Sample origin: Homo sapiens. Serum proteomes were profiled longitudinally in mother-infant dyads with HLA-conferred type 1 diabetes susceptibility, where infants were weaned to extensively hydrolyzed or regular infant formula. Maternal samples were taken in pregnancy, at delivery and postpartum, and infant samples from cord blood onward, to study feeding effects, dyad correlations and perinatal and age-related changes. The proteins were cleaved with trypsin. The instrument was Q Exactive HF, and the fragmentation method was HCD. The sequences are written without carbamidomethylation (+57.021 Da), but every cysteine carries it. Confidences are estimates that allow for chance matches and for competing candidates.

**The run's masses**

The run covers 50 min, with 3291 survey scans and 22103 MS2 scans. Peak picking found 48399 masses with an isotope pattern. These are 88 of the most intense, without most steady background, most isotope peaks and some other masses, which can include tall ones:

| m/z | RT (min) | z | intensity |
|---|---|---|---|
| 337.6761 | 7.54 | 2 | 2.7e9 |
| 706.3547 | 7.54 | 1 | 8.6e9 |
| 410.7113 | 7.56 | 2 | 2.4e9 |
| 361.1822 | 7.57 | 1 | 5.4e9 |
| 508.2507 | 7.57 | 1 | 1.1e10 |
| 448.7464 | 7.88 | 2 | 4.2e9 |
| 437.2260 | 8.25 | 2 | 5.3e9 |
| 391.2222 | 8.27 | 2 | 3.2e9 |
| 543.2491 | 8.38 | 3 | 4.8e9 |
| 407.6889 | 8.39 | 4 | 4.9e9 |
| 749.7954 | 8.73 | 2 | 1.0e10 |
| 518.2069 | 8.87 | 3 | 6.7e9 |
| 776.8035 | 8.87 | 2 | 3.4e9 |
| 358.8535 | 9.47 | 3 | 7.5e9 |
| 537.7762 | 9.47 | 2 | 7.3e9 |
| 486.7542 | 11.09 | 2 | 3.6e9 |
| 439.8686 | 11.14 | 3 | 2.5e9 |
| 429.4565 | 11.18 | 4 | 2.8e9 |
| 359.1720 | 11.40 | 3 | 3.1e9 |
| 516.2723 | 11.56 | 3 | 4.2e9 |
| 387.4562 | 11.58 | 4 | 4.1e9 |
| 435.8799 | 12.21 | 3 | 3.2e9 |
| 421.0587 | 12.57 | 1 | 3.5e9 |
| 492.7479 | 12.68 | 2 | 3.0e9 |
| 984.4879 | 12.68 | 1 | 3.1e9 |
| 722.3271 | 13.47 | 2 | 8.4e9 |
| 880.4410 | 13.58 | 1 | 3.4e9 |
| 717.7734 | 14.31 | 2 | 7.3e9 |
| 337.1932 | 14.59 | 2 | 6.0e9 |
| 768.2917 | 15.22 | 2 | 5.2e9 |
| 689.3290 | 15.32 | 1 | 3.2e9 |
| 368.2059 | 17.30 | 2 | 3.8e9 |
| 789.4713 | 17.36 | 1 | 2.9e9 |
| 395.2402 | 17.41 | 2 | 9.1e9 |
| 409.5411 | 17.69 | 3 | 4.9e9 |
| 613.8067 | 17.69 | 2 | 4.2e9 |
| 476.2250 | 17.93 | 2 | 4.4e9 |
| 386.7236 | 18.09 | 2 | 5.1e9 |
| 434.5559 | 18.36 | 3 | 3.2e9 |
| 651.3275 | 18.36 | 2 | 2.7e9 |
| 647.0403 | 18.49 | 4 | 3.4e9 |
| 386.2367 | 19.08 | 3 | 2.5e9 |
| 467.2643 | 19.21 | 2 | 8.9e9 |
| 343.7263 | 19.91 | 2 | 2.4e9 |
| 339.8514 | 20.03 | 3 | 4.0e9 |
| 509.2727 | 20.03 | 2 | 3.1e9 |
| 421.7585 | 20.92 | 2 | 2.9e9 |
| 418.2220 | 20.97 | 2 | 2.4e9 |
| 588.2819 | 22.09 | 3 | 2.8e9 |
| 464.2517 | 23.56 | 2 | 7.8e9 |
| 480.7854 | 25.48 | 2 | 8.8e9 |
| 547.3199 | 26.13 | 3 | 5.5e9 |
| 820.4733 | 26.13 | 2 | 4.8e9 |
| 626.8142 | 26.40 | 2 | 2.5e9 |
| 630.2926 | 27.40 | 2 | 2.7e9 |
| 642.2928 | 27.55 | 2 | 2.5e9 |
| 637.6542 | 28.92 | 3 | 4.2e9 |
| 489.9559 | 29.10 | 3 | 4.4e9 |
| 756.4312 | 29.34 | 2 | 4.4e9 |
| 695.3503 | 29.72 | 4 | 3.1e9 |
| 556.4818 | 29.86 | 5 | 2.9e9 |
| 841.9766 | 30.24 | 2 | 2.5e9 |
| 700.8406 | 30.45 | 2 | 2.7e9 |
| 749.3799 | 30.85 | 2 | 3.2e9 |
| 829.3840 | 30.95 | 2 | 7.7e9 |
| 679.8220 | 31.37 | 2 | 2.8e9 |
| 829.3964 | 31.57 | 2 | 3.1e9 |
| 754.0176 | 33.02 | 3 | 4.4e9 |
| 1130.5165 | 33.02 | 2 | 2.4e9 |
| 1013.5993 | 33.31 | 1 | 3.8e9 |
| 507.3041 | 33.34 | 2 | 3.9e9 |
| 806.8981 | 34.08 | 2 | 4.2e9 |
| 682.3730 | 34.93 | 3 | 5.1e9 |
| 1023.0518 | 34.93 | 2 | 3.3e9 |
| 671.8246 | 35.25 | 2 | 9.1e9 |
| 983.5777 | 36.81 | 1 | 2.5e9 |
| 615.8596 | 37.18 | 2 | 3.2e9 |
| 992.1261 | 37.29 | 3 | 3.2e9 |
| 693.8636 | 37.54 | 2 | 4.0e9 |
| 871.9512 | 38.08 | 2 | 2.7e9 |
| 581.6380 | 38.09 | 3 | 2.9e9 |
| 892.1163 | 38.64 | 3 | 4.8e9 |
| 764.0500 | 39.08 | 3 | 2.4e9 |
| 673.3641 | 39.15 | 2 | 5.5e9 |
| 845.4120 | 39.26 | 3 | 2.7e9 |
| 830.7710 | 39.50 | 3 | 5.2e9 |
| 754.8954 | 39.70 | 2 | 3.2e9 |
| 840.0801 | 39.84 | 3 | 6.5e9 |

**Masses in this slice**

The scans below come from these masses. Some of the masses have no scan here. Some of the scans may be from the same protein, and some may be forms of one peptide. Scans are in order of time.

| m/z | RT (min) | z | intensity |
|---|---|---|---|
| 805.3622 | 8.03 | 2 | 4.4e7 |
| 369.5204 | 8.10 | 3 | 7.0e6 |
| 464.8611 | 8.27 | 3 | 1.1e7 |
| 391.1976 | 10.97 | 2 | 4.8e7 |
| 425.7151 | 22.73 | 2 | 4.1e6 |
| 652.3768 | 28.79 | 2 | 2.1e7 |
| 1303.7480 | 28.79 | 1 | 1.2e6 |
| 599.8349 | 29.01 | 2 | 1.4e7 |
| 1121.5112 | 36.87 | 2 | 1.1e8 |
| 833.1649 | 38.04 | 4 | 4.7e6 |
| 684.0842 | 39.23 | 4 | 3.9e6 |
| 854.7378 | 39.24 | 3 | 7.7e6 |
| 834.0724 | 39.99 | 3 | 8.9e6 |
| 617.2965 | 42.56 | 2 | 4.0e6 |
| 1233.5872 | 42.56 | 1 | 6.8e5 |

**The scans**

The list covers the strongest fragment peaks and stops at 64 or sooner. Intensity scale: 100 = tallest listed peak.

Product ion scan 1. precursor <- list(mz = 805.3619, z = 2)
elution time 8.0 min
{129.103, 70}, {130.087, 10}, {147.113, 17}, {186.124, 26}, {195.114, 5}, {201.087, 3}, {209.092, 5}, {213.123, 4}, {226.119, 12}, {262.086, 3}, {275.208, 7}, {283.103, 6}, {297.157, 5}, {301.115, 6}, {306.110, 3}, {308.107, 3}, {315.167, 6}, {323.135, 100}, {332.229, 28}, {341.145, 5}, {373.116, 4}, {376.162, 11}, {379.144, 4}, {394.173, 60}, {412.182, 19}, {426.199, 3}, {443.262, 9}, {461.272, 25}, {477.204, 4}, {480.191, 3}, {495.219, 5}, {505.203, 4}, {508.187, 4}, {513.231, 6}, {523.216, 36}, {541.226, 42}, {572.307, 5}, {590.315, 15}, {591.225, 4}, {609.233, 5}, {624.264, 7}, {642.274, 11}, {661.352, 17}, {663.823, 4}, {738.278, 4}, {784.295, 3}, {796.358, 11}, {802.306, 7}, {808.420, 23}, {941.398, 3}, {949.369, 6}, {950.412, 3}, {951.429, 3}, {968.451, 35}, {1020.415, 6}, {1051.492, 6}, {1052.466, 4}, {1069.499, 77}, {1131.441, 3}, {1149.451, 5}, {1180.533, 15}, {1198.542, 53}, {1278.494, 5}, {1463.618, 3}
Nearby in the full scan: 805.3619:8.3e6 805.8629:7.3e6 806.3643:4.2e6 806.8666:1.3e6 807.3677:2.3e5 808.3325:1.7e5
Sequence: AD[-18.0106]DKETCFAEEGKK (45%) or ADD[-18.0106]KETCFAEEGKK (45%)
Fragment assignments for the first candidate: y1-H2O at 129.103, y1-NH3 at 130.087, y1 at 147.113, GK internal at 186.124, AE internal at 201.087, TC internal at 262.086, y2 at 275.208, EGK-H2O internal at 297.157, CF internal at 308.107, EGK internal at 315.167, y3 at 332.229, D[-18.0106]DK internal at 341.145, CFA internal at 379.144, b4-H2O at 394.173, b4 at 412.182, y4-H2O at 443.262, y4 at 461.272, TCFA internal at 480.191, CFAE internal at 508.187, a5 at 513.231, b5-H2O at 523.216, b5 at 541.226, y5-H2O at 572.307, y5 at 590.315, b6-H2O at 624.264, b6 at 642.274, y6 at 661.352, y11++ at 663.823, b7-H2O at 784.295, precursor-H2O++ at 796.358, b7 at 802.306, y7 at 808.420, b8 at 949.369, y8-NH3 at 951.429, y8 at 968.451, b9 at 1020.415, y9-H2O at 1051.492, y9-NH3 at 1052.466, y9 at 1069.499, b10-H2O at 1131.441, b10 at 1149.451, y10-H2O at 1180.533, y10 at 1198.542, b11 at 1278.494, b13 at 1463.618

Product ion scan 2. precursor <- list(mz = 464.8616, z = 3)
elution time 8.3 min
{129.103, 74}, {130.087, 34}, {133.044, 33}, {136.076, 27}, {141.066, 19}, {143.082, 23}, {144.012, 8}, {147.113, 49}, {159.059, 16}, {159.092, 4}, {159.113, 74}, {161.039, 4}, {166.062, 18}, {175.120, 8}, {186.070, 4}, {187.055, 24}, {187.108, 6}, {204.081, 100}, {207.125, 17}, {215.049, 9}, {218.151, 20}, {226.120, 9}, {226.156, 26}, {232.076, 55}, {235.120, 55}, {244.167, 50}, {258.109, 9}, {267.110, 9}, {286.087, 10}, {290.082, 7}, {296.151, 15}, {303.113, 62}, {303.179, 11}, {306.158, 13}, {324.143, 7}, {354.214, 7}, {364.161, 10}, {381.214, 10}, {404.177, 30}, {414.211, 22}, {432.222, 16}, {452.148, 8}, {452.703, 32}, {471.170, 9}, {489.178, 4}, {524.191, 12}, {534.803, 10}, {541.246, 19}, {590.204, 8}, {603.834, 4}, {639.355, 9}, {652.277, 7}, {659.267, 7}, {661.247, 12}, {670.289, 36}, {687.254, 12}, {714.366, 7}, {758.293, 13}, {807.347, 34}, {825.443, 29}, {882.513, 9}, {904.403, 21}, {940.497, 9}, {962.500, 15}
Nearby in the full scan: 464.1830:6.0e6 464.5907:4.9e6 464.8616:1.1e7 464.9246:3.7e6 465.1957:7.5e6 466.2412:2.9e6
Sequence: CAAADPHECYAK (99%)
Fragment assignments: y1-H2O at 129.103, y1-NH3 at 130.087, a1 at 133.044, Y immonium at 136.076, AA internal at 143.082, y1 at 147.113, a2 at 204.081, PH-CO internal at 207.125, y2 at 218.151, b2 at 232.076, PH internal at 235.120, AAD internal at 258.109, HE internal at 267.110, EC internal at 290.082, b3 at 303.113, y9+++ at 364.161, y3 at 381.214, y6++ at 404.177, y7++ at 452.703, b5-H2O at 471.170, b5 at 489.178, PHEC internal at 524.191, y4 at 541.246, HECY internal at 590.204, y5-H2O at 652.277, y5 at 670.289, PHECY internal at 687.254, PHECYA internal at 758.293, y6 at 807.347, y7 at 904.403

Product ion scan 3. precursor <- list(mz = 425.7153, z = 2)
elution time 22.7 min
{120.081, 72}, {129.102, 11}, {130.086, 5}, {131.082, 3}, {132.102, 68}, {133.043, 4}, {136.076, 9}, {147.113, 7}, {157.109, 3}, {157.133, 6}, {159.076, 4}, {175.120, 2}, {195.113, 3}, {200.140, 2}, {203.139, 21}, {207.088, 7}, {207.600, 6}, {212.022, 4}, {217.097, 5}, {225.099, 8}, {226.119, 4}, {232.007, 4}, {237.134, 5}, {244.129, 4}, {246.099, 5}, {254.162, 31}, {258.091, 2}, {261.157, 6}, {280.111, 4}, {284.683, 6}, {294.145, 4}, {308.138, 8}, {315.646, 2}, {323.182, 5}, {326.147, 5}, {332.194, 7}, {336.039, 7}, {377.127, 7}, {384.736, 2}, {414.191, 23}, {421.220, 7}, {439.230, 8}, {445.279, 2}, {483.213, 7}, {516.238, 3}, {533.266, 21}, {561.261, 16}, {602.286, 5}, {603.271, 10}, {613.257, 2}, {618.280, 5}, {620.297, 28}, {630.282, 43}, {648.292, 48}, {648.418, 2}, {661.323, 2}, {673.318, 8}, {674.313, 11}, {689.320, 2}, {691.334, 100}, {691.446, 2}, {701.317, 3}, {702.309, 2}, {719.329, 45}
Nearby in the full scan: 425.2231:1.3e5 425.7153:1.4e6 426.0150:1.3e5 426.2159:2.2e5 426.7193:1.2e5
Sequence: RPCFSAL (95%)
Fragment assignments: F immonium at 120.081, SA-CO internal at 131.082, y1 at 132.102, C(cam) immonium at 133.043, SA internal at 159.076, y2 at 203.139, b2-NH3 at 237.134, b2 at 254.162, PC internal at 258.091, b5-H2O++ at 315.646, b3 at 414.191, a4 at 533.266, b4 at 561.261, a5 at 620.297, b5-H2O at 630.282, b5 at 648.292, a6 at 691.334, b6-H2O at 701.317, b6-NH3 at 702.309, b6 at 719.329

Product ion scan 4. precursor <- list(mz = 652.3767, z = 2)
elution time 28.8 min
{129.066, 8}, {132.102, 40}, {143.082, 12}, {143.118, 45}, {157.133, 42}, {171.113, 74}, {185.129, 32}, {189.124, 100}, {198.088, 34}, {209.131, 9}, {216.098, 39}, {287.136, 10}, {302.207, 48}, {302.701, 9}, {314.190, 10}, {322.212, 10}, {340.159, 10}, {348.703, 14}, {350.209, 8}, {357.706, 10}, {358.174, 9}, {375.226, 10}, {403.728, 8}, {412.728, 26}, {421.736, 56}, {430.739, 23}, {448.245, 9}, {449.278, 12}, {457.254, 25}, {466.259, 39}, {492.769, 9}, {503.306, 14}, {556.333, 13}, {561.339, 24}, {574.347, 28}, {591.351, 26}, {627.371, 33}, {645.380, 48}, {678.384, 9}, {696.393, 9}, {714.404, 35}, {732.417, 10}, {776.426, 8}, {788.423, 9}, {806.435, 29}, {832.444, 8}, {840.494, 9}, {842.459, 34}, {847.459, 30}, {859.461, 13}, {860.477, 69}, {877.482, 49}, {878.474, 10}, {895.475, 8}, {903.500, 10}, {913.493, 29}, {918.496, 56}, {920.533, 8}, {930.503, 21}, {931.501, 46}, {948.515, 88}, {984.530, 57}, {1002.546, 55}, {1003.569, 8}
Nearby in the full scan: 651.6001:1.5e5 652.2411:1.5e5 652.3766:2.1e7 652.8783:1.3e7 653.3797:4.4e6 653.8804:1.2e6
Sequence: K[+162.0528]LVAASQAALGL (85%)
Fragment assignments: y1 at 132.102, AA internal at 143.082, AL-CO internal at 157.133, y2-H2O at 171.113, AL internal at 185.129, y2 at 189.124, SQ-H2O internal at 198.088, SQ internal at 216.098, ASQ internal at 287.136, y3 at 302.207, b6-H2O++ at 357.706, AASQ internal at 358.174, b7-H2O++ at 421.736, b7++ at 430.739, b8-H2O++ at 457.254, b8++ at 466.259, b9-H2O++ at 492.769, b3 at 503.306, b4-H2O at 556.333, b4 at 574.347, b5-H2O at 627.371, b5 at 645.380, b6-H2O at 714.404, b6 at 732.417, b7-H2O at 842.459, b7 at 860.477, b8-H2O at 913.493, b8 at 931.501, b9-H2O at 984.530, b9 at 1002.546

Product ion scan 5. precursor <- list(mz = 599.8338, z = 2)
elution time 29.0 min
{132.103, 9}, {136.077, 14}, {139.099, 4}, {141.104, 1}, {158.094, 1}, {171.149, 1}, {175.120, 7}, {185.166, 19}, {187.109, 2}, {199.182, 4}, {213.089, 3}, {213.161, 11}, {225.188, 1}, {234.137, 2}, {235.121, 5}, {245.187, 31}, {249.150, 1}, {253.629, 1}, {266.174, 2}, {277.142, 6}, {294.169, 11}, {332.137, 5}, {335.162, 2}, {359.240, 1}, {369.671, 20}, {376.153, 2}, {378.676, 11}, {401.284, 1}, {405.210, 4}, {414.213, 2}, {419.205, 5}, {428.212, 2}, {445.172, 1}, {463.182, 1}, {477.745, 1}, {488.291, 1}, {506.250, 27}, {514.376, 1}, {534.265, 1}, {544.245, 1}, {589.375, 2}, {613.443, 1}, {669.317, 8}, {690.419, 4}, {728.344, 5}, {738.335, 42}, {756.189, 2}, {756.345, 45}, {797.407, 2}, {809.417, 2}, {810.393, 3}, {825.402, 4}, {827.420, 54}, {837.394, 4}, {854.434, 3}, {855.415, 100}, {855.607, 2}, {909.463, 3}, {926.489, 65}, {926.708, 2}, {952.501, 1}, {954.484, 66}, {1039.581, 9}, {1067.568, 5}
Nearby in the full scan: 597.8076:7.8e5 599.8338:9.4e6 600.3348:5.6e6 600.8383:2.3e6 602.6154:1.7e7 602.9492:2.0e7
Sequence: RHPDYSVVLL (99%)
Fragment assignments: y1 at 132.103, Y immonium at 136.077, VL-CO internal at 185.166, SV internal at 187.109, PD internal at 213.089, VL internal at 213.161, HP internal at 235.121, y2 at 245.187, a2 at 266.174, b2-NH3 at 277.142, b2 at 294.169, b5++ at 335.162, b6-H2O++ at 369.671, PDY internal at 376.153, b6++ at 378.676, b7-H2O++ at 419.205, b7++ at 428.212, PDYS internal at 463.182, b8++ at 477.745, b4 at 506.250, b5 at 669.317, b6-H2O at 738.335, b6 at 756.345, a7 at 827.420, b7 at 855.415, a8 at 926.489, b8 at 954.484, a9 at 1039.581, b9 at 1067.568

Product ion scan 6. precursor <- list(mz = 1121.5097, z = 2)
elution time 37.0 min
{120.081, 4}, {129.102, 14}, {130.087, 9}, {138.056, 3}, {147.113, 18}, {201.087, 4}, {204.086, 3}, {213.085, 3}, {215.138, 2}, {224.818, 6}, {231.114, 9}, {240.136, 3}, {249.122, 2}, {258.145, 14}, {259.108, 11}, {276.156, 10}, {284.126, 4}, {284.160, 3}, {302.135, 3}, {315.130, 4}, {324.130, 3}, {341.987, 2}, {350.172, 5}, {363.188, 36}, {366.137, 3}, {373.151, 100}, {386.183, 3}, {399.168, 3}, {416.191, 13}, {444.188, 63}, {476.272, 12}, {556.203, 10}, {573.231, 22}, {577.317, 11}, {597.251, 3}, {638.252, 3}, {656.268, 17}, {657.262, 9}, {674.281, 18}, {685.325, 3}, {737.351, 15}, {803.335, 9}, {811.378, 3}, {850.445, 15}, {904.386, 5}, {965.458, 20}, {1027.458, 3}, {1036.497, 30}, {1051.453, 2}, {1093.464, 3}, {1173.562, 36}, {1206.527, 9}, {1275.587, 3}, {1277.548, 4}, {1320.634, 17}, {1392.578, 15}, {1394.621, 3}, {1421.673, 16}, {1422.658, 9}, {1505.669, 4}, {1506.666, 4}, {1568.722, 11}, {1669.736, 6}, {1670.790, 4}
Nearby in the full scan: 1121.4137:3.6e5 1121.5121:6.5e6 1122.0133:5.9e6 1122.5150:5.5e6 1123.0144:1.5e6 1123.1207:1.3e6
Sequence: [-18.0106]-EFNAETFTFHADICTLSEK (75%)
Fragment assignments: F immonium at 120.081, y1-H2O at 129.102, y1-NH3 at 130.087, y1 at 147.113, AE internal at 201.087, TL internal at 215.138, a2 at 231.114, TF internal at 249.122, y2-H2O at 258.145, b2 at 259.108, y2 at 276.156, AET-H2O internal at 284.126, AET internal at 302.135, NAE internal at 315.130, HAD internal at 324.130, TFT internal at 350.172, y3 at 363.188, b3 at 373.151, TFH internal at 386.183, a4 at 416.191, b4 at 444.188, y4 at 476.272, b5-NH3 at 556.203, b5 at 573.231, y5 at 577.317, b6-H2O at 656.268, b6 at 674.281, y6 at 737.351, b7-H2O at 803.335, y7 at 850.445, b8-H2O at 904.386, y8 at 965.458, y9 at 1036.497, b9-H2O at 1051.453, y10 at 1173.562, b10 at 1206.527, b11 at 1277.548, y11 at 1320.634, b12 at 1392.578, y12 at 1421.673, b13 at 1505.669, b13 isotope at 1506.666

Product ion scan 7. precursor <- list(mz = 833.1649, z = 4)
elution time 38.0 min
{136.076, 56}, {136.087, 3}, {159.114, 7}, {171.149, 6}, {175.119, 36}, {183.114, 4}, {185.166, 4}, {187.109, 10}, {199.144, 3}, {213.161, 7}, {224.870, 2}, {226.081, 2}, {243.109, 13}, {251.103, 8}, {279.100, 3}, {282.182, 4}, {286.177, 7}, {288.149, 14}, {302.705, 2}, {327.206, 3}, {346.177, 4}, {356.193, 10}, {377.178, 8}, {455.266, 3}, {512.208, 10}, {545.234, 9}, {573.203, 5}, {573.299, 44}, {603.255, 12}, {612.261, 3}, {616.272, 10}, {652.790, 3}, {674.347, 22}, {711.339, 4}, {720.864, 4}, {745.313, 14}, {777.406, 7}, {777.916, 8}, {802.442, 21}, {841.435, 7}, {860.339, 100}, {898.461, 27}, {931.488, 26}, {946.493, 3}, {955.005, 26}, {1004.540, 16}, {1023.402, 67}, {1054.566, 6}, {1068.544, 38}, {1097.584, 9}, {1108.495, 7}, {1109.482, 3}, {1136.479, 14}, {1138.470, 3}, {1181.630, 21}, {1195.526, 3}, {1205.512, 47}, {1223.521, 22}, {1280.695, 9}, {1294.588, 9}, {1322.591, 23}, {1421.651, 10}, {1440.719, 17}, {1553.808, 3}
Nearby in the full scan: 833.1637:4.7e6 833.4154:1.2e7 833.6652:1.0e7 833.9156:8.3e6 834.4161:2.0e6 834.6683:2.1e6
Sequence: RMPCAEDYLSVVLNQLCVLHEKTPVSDR (99%)
Fragment assignments: Y immonium at 136.076, SV-CO internal at 159.114, VV-CO internal at 171.149, y1 at 175.119, VL-CO internal at 185.166, SV internal at 187.109, VV internal at 199.144, VL internal at 213.161, NQ internal at 243.109, DY-CO internal at 251.103, DY internal at 279.100, SVV internal at 286.177, b2 at 288.149, VLN internal at 327.206, LNQ internal at 356.193, y3 at 377.178, b8++ at 512.208, b4 at 545.234, y5 at 573.299, b10-H2O++ at 603.255, b10++ at 612.261, b5 at 616.272, b11-H2O++ at 652.790, y6 at 674.347, b12++ at 711.339, y12++ at 720.864, b6 at 745.313, y13++ at 777.406, y7 at 802.442, y14++ at 841.435, b7 at 860.339, y15++ at 898.461, y8 at 931.488, y16-NH3++ at 946.493, y16++ at 955.005, y17++ at 1004.540, b8 at 1023.402, y9 at 1068.544, y19++ at 1097.584, a9 at 1108.495, b9 at 1136.479, y10 at 1181.630, a10 at 1195.526, b10-H2O at 1205.512, b10 at 1223.521, y11 at 1280.695, a11 at 1294.588, b11 at 1322.591, b12 at 1421.651, y12 at 1440.719, y13 at 1553.808

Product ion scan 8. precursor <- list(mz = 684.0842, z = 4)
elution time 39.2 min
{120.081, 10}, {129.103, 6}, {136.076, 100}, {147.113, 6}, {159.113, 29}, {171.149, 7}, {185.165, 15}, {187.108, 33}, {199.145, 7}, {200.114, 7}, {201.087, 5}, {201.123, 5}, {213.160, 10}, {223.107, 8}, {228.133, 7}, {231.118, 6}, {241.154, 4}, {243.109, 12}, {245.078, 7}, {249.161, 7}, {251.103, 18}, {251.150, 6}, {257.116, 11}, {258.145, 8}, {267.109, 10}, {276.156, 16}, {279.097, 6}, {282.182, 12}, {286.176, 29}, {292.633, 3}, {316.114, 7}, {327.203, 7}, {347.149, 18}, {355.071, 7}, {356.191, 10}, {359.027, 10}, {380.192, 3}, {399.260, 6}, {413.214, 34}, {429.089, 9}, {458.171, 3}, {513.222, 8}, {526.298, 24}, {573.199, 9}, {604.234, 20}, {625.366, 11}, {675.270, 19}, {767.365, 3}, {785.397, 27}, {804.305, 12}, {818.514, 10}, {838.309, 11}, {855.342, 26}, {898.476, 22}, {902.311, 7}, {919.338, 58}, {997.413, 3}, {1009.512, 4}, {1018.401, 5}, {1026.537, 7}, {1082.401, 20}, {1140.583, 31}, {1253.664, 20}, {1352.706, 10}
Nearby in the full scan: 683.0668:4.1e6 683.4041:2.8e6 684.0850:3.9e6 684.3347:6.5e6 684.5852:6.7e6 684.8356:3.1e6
Sequence: [+43.0058]-RM[+15.9949]PCAEDYLSVVLNQLCVLHEK (90%)
Fragment assignments: y1-H2O at 129.103, Y immonium at 136.076, y1 at 147.113, SV-CO internal at 159.113, VV-CO internal at 171.149, VL-CO internal at 185.165, SV internal at 187.108, VV internal at 199.145, b1 at 200.114, AE internal at 201.087, LS internal at 201.123, VL internal at 213.160, LN internal at 228.133, NQ internal at 243.109, ED internal at 245.078, DY-CO internal at 251.103, LH internal at 251.150, y2-H2O at 258.145, HE internal at 267.109, y2 at 276.156, DY internal at 279.097, SVV internal at 286.176, AED internal at 316.114, VLN internal at 327.203, b2 at 347.149, LNQ internal at 356.191, LHE internal at 380.192, LSVV internal at 399.260, y3 at 413.214, PCAE internal at 458.171, y4 at 526.298, PCAED internal at 573.199, b4 at 604.234, y5 at 625.366, b5 at 675.270, y6 at 785.397, b6 at 804.305, b7-CH4SO at 855.342, y7 at 898.476, b7-NH3 at 902.311, b7 at 919.338, y8-NH3 at 1009.512, b8-CH4SO at 1018.401, y8 at 1026.537, b8 at 1082.401, y9 at 1140.583, y10 at 1253.664

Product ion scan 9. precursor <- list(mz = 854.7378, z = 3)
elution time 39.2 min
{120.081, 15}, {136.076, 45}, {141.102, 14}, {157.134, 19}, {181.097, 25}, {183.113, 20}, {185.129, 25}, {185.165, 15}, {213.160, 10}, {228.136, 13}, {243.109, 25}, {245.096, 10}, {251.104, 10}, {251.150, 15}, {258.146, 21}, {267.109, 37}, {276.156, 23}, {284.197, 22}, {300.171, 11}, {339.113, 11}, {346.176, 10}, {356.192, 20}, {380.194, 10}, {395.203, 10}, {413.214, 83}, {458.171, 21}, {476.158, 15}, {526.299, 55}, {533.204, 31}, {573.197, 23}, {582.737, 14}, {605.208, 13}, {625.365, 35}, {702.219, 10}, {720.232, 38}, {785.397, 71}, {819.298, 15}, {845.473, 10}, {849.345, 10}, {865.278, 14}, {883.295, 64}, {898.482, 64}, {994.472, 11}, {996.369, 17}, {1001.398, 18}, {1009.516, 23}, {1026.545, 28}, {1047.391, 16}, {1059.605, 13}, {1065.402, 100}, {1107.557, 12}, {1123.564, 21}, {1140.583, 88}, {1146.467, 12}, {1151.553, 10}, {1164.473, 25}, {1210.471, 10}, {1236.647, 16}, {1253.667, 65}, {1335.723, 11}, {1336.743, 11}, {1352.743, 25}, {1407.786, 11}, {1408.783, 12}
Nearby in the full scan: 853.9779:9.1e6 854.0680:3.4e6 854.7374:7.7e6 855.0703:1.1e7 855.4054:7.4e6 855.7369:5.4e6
Compared with scan 8, this peptide measures about 171.12 Da lighter. The peaks in common include that scan's y3, y4, y5, y6, y7, y8, y9 and y10.
Sequence: M[+15.9949]PCAEDYLS[+27.9949]VVLNQLCVLHEK (80%)
Fragment assignments: Y immonium at 136.076, b2-CH4SO at 181.097, VL-CO internal at 185.165, VL internal at 213.160, LN internal at 228.136, NQ internal at 243.109, b2 at 245.096, LH internal at 251.150, y2-H2O at 258.146, HE internal at 267.109, y2 at 276.156, LNQ internal at 356.192, LHE internal at 380.194, y3-H2O at 395.203, y3 at 413.214, PCAE internal at 458.171, b4 at 476.158, y4 at 526.299, PCAED internal at 573.197, b5 at 605.208, y5 at 625.365, b6-H2O at 702.219, b6 at 720.232, y6 at 785.397, b7-CH4SO at 819.298, b7-H2O at 865.278, b7 at 883.295, y7 at 898.482, b8 at 996.369, y8-NH3 at 1009.516, y8 at 1026.545, y9-NH3 at 1123.564, y9 at 1140.583, b10 at 1210.471, y10-NH3 at 1236.647, y10 at 1253.667, y11-NH3 at 1335.723, y11 at 1352.743

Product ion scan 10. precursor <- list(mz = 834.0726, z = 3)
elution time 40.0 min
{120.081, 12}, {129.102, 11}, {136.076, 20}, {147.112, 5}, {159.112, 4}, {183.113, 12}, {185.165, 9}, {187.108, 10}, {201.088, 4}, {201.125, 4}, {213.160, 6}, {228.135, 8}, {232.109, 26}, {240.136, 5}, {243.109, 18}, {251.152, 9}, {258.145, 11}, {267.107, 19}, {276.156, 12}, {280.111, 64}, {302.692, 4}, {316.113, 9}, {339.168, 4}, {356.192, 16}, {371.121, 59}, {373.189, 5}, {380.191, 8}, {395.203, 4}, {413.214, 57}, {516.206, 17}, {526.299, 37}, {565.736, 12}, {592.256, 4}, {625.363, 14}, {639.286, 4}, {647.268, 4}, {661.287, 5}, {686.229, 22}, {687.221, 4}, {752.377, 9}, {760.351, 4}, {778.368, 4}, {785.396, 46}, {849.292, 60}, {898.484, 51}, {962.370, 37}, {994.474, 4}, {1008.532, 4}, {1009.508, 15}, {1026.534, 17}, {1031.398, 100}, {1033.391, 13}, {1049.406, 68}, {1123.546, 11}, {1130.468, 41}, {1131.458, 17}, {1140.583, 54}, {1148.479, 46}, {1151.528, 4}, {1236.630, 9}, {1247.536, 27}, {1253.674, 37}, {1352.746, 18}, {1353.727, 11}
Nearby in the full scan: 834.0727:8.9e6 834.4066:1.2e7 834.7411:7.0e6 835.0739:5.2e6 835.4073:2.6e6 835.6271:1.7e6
Sequence: MPCAED[-18.0106]YLSVVLNQLCVLHEK (45%) or MPCAE[-18.0106]DYLSVVLNQLCVLHEK (20%)
Fragment assignments for the first candidate: y1-H2O at 129.102, Y immonium at 136.076, y1 at 147.112, SV-CO internal at 159.112, LS-H2O internal at 183.113, VL-CO internal at 185.165, SV internal at 187.108, AE internal at 201.088, LS internal at 201.125, VL internal at 213.160, LN internal at 228.135, NQ internal at 243.109, LH internal at 251.152, y2-H2O at 258.145, HE internal at 267.107, y2 at 276.156, LNQ internal at 356.192, b3-H2O at 371.121, LCV internal at 373.189, LHE internal at 380.191, y3-H2O at 395.203, y3 at 413.214, y4 at 526.299, y5 at 625.363, b6 at 686.229, y6 at 785.396, b7 at 849.292, y7 at 898.484, b8 at 962.370, y8-H2O at 1008.532, y8-NH3 at 1009.508, y8 at 1026.534, b9-H2O at 1031.398, b9 at 1049.406, y9-NH3 at 1123.546, b10-H2O at 1130.468, y9 at 1140.583, b10 at 1148.479, y10-NH3 at 1236.630, b11 at 1247.536, y10 at 1253.674, y11 at 1352.746

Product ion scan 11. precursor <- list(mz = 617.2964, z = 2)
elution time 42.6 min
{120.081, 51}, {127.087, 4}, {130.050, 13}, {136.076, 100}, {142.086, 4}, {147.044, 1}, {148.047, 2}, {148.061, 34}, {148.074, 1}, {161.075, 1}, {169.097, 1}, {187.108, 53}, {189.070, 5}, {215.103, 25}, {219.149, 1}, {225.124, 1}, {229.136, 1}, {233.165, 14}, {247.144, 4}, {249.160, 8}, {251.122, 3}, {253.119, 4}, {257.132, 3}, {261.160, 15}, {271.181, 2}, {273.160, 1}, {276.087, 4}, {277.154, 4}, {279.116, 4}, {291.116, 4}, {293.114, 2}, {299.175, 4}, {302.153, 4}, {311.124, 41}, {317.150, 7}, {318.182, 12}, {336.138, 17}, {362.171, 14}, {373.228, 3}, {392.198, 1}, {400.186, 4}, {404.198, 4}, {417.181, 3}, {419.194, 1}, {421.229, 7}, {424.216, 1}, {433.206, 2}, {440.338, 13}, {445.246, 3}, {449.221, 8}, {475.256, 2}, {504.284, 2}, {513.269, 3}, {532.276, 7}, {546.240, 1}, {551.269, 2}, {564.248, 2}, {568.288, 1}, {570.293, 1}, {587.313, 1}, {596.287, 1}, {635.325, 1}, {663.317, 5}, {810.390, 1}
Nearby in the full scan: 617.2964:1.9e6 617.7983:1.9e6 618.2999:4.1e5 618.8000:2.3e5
Sequence: DVFLGMFLYE (99%)
Fragment assignments: F immonium at 120.081, y1-H2O at 130.050, Y immonium at 136.076, y1 at 148.061, GM-CO internal at 161.075, a2 at 187.108, GM internal at 189.070, b2 at 215.103, VF-CO internal at 219.149, FL-CO internal at 233.165, VF internal at 247.144, LY-CO internal at 249.160, MF-CO internal at 251.122, FL internal at 261.160, LY internal at 277.154, MF internal at 279.116, y2-H2O at 293.114, LGM internal at 302.153, y2 at 311.124, FLG internal at 318.182, GMF internal at 336.138, b3 at 362.171, MFL internal at 392.198, FLGM internal at 449.221, b4 at 475.256, a5 at 504.284, b5 at 532.276, a6 at 635.325, b6 at 663.317, b7 at 810.390

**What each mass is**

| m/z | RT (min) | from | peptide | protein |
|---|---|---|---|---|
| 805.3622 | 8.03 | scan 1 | AD[-18.0106]DKETCFAEEGKK (site uncertain) | ALB |
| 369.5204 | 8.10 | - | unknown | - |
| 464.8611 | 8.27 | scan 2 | CAAADPHECYAK | ALB |
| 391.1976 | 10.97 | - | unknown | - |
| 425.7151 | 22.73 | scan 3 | RPCFSAL | ALB |
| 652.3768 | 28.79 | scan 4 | K[+162.0528]LVAASQAALGL | ALB |
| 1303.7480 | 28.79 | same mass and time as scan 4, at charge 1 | K[+162.0528]LVAASQAALGL | ALB |
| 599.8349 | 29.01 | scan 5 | RHPDYSVVLL | ALB |
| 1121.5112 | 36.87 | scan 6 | [-18.0106]-EFNAETFTFHADICTLSEK (uncertain) | ALB, if the peptide is right |
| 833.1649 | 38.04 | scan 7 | RMPCAEDYLSVVLNQLCVLHEKTPVSDR | ALB |
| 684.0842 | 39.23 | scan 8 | [+43.0058]-RM[+15.9949]PCAEDYLSVVLNQLCVLHEK | ALB |
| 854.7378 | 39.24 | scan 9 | M[+15.9949]PCAEDYLS[+27.9949]VVLNQLCVLHEK (uncertain) | ALB, if the peptide is right |
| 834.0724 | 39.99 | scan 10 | MPCAED[-18.0106]YLSVVLNQLCVLHEK (only a guess) | ALB, if the peptide is right |
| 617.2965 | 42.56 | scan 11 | DVFLGMFLYE | ALB |
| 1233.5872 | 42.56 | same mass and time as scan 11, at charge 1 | DVFLGMFLYE | ALB |

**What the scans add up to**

- Scans 1, 2, 3, 4, 5, 7, 8 and 11: 8 peptides of Albumin (ALB, P02768). These scans cover residues 348-357, 361-370, 385-396, 469-496, 509-515 and 585-609 of its 609 residues. Scans 6, 9 and 10 may belong here too.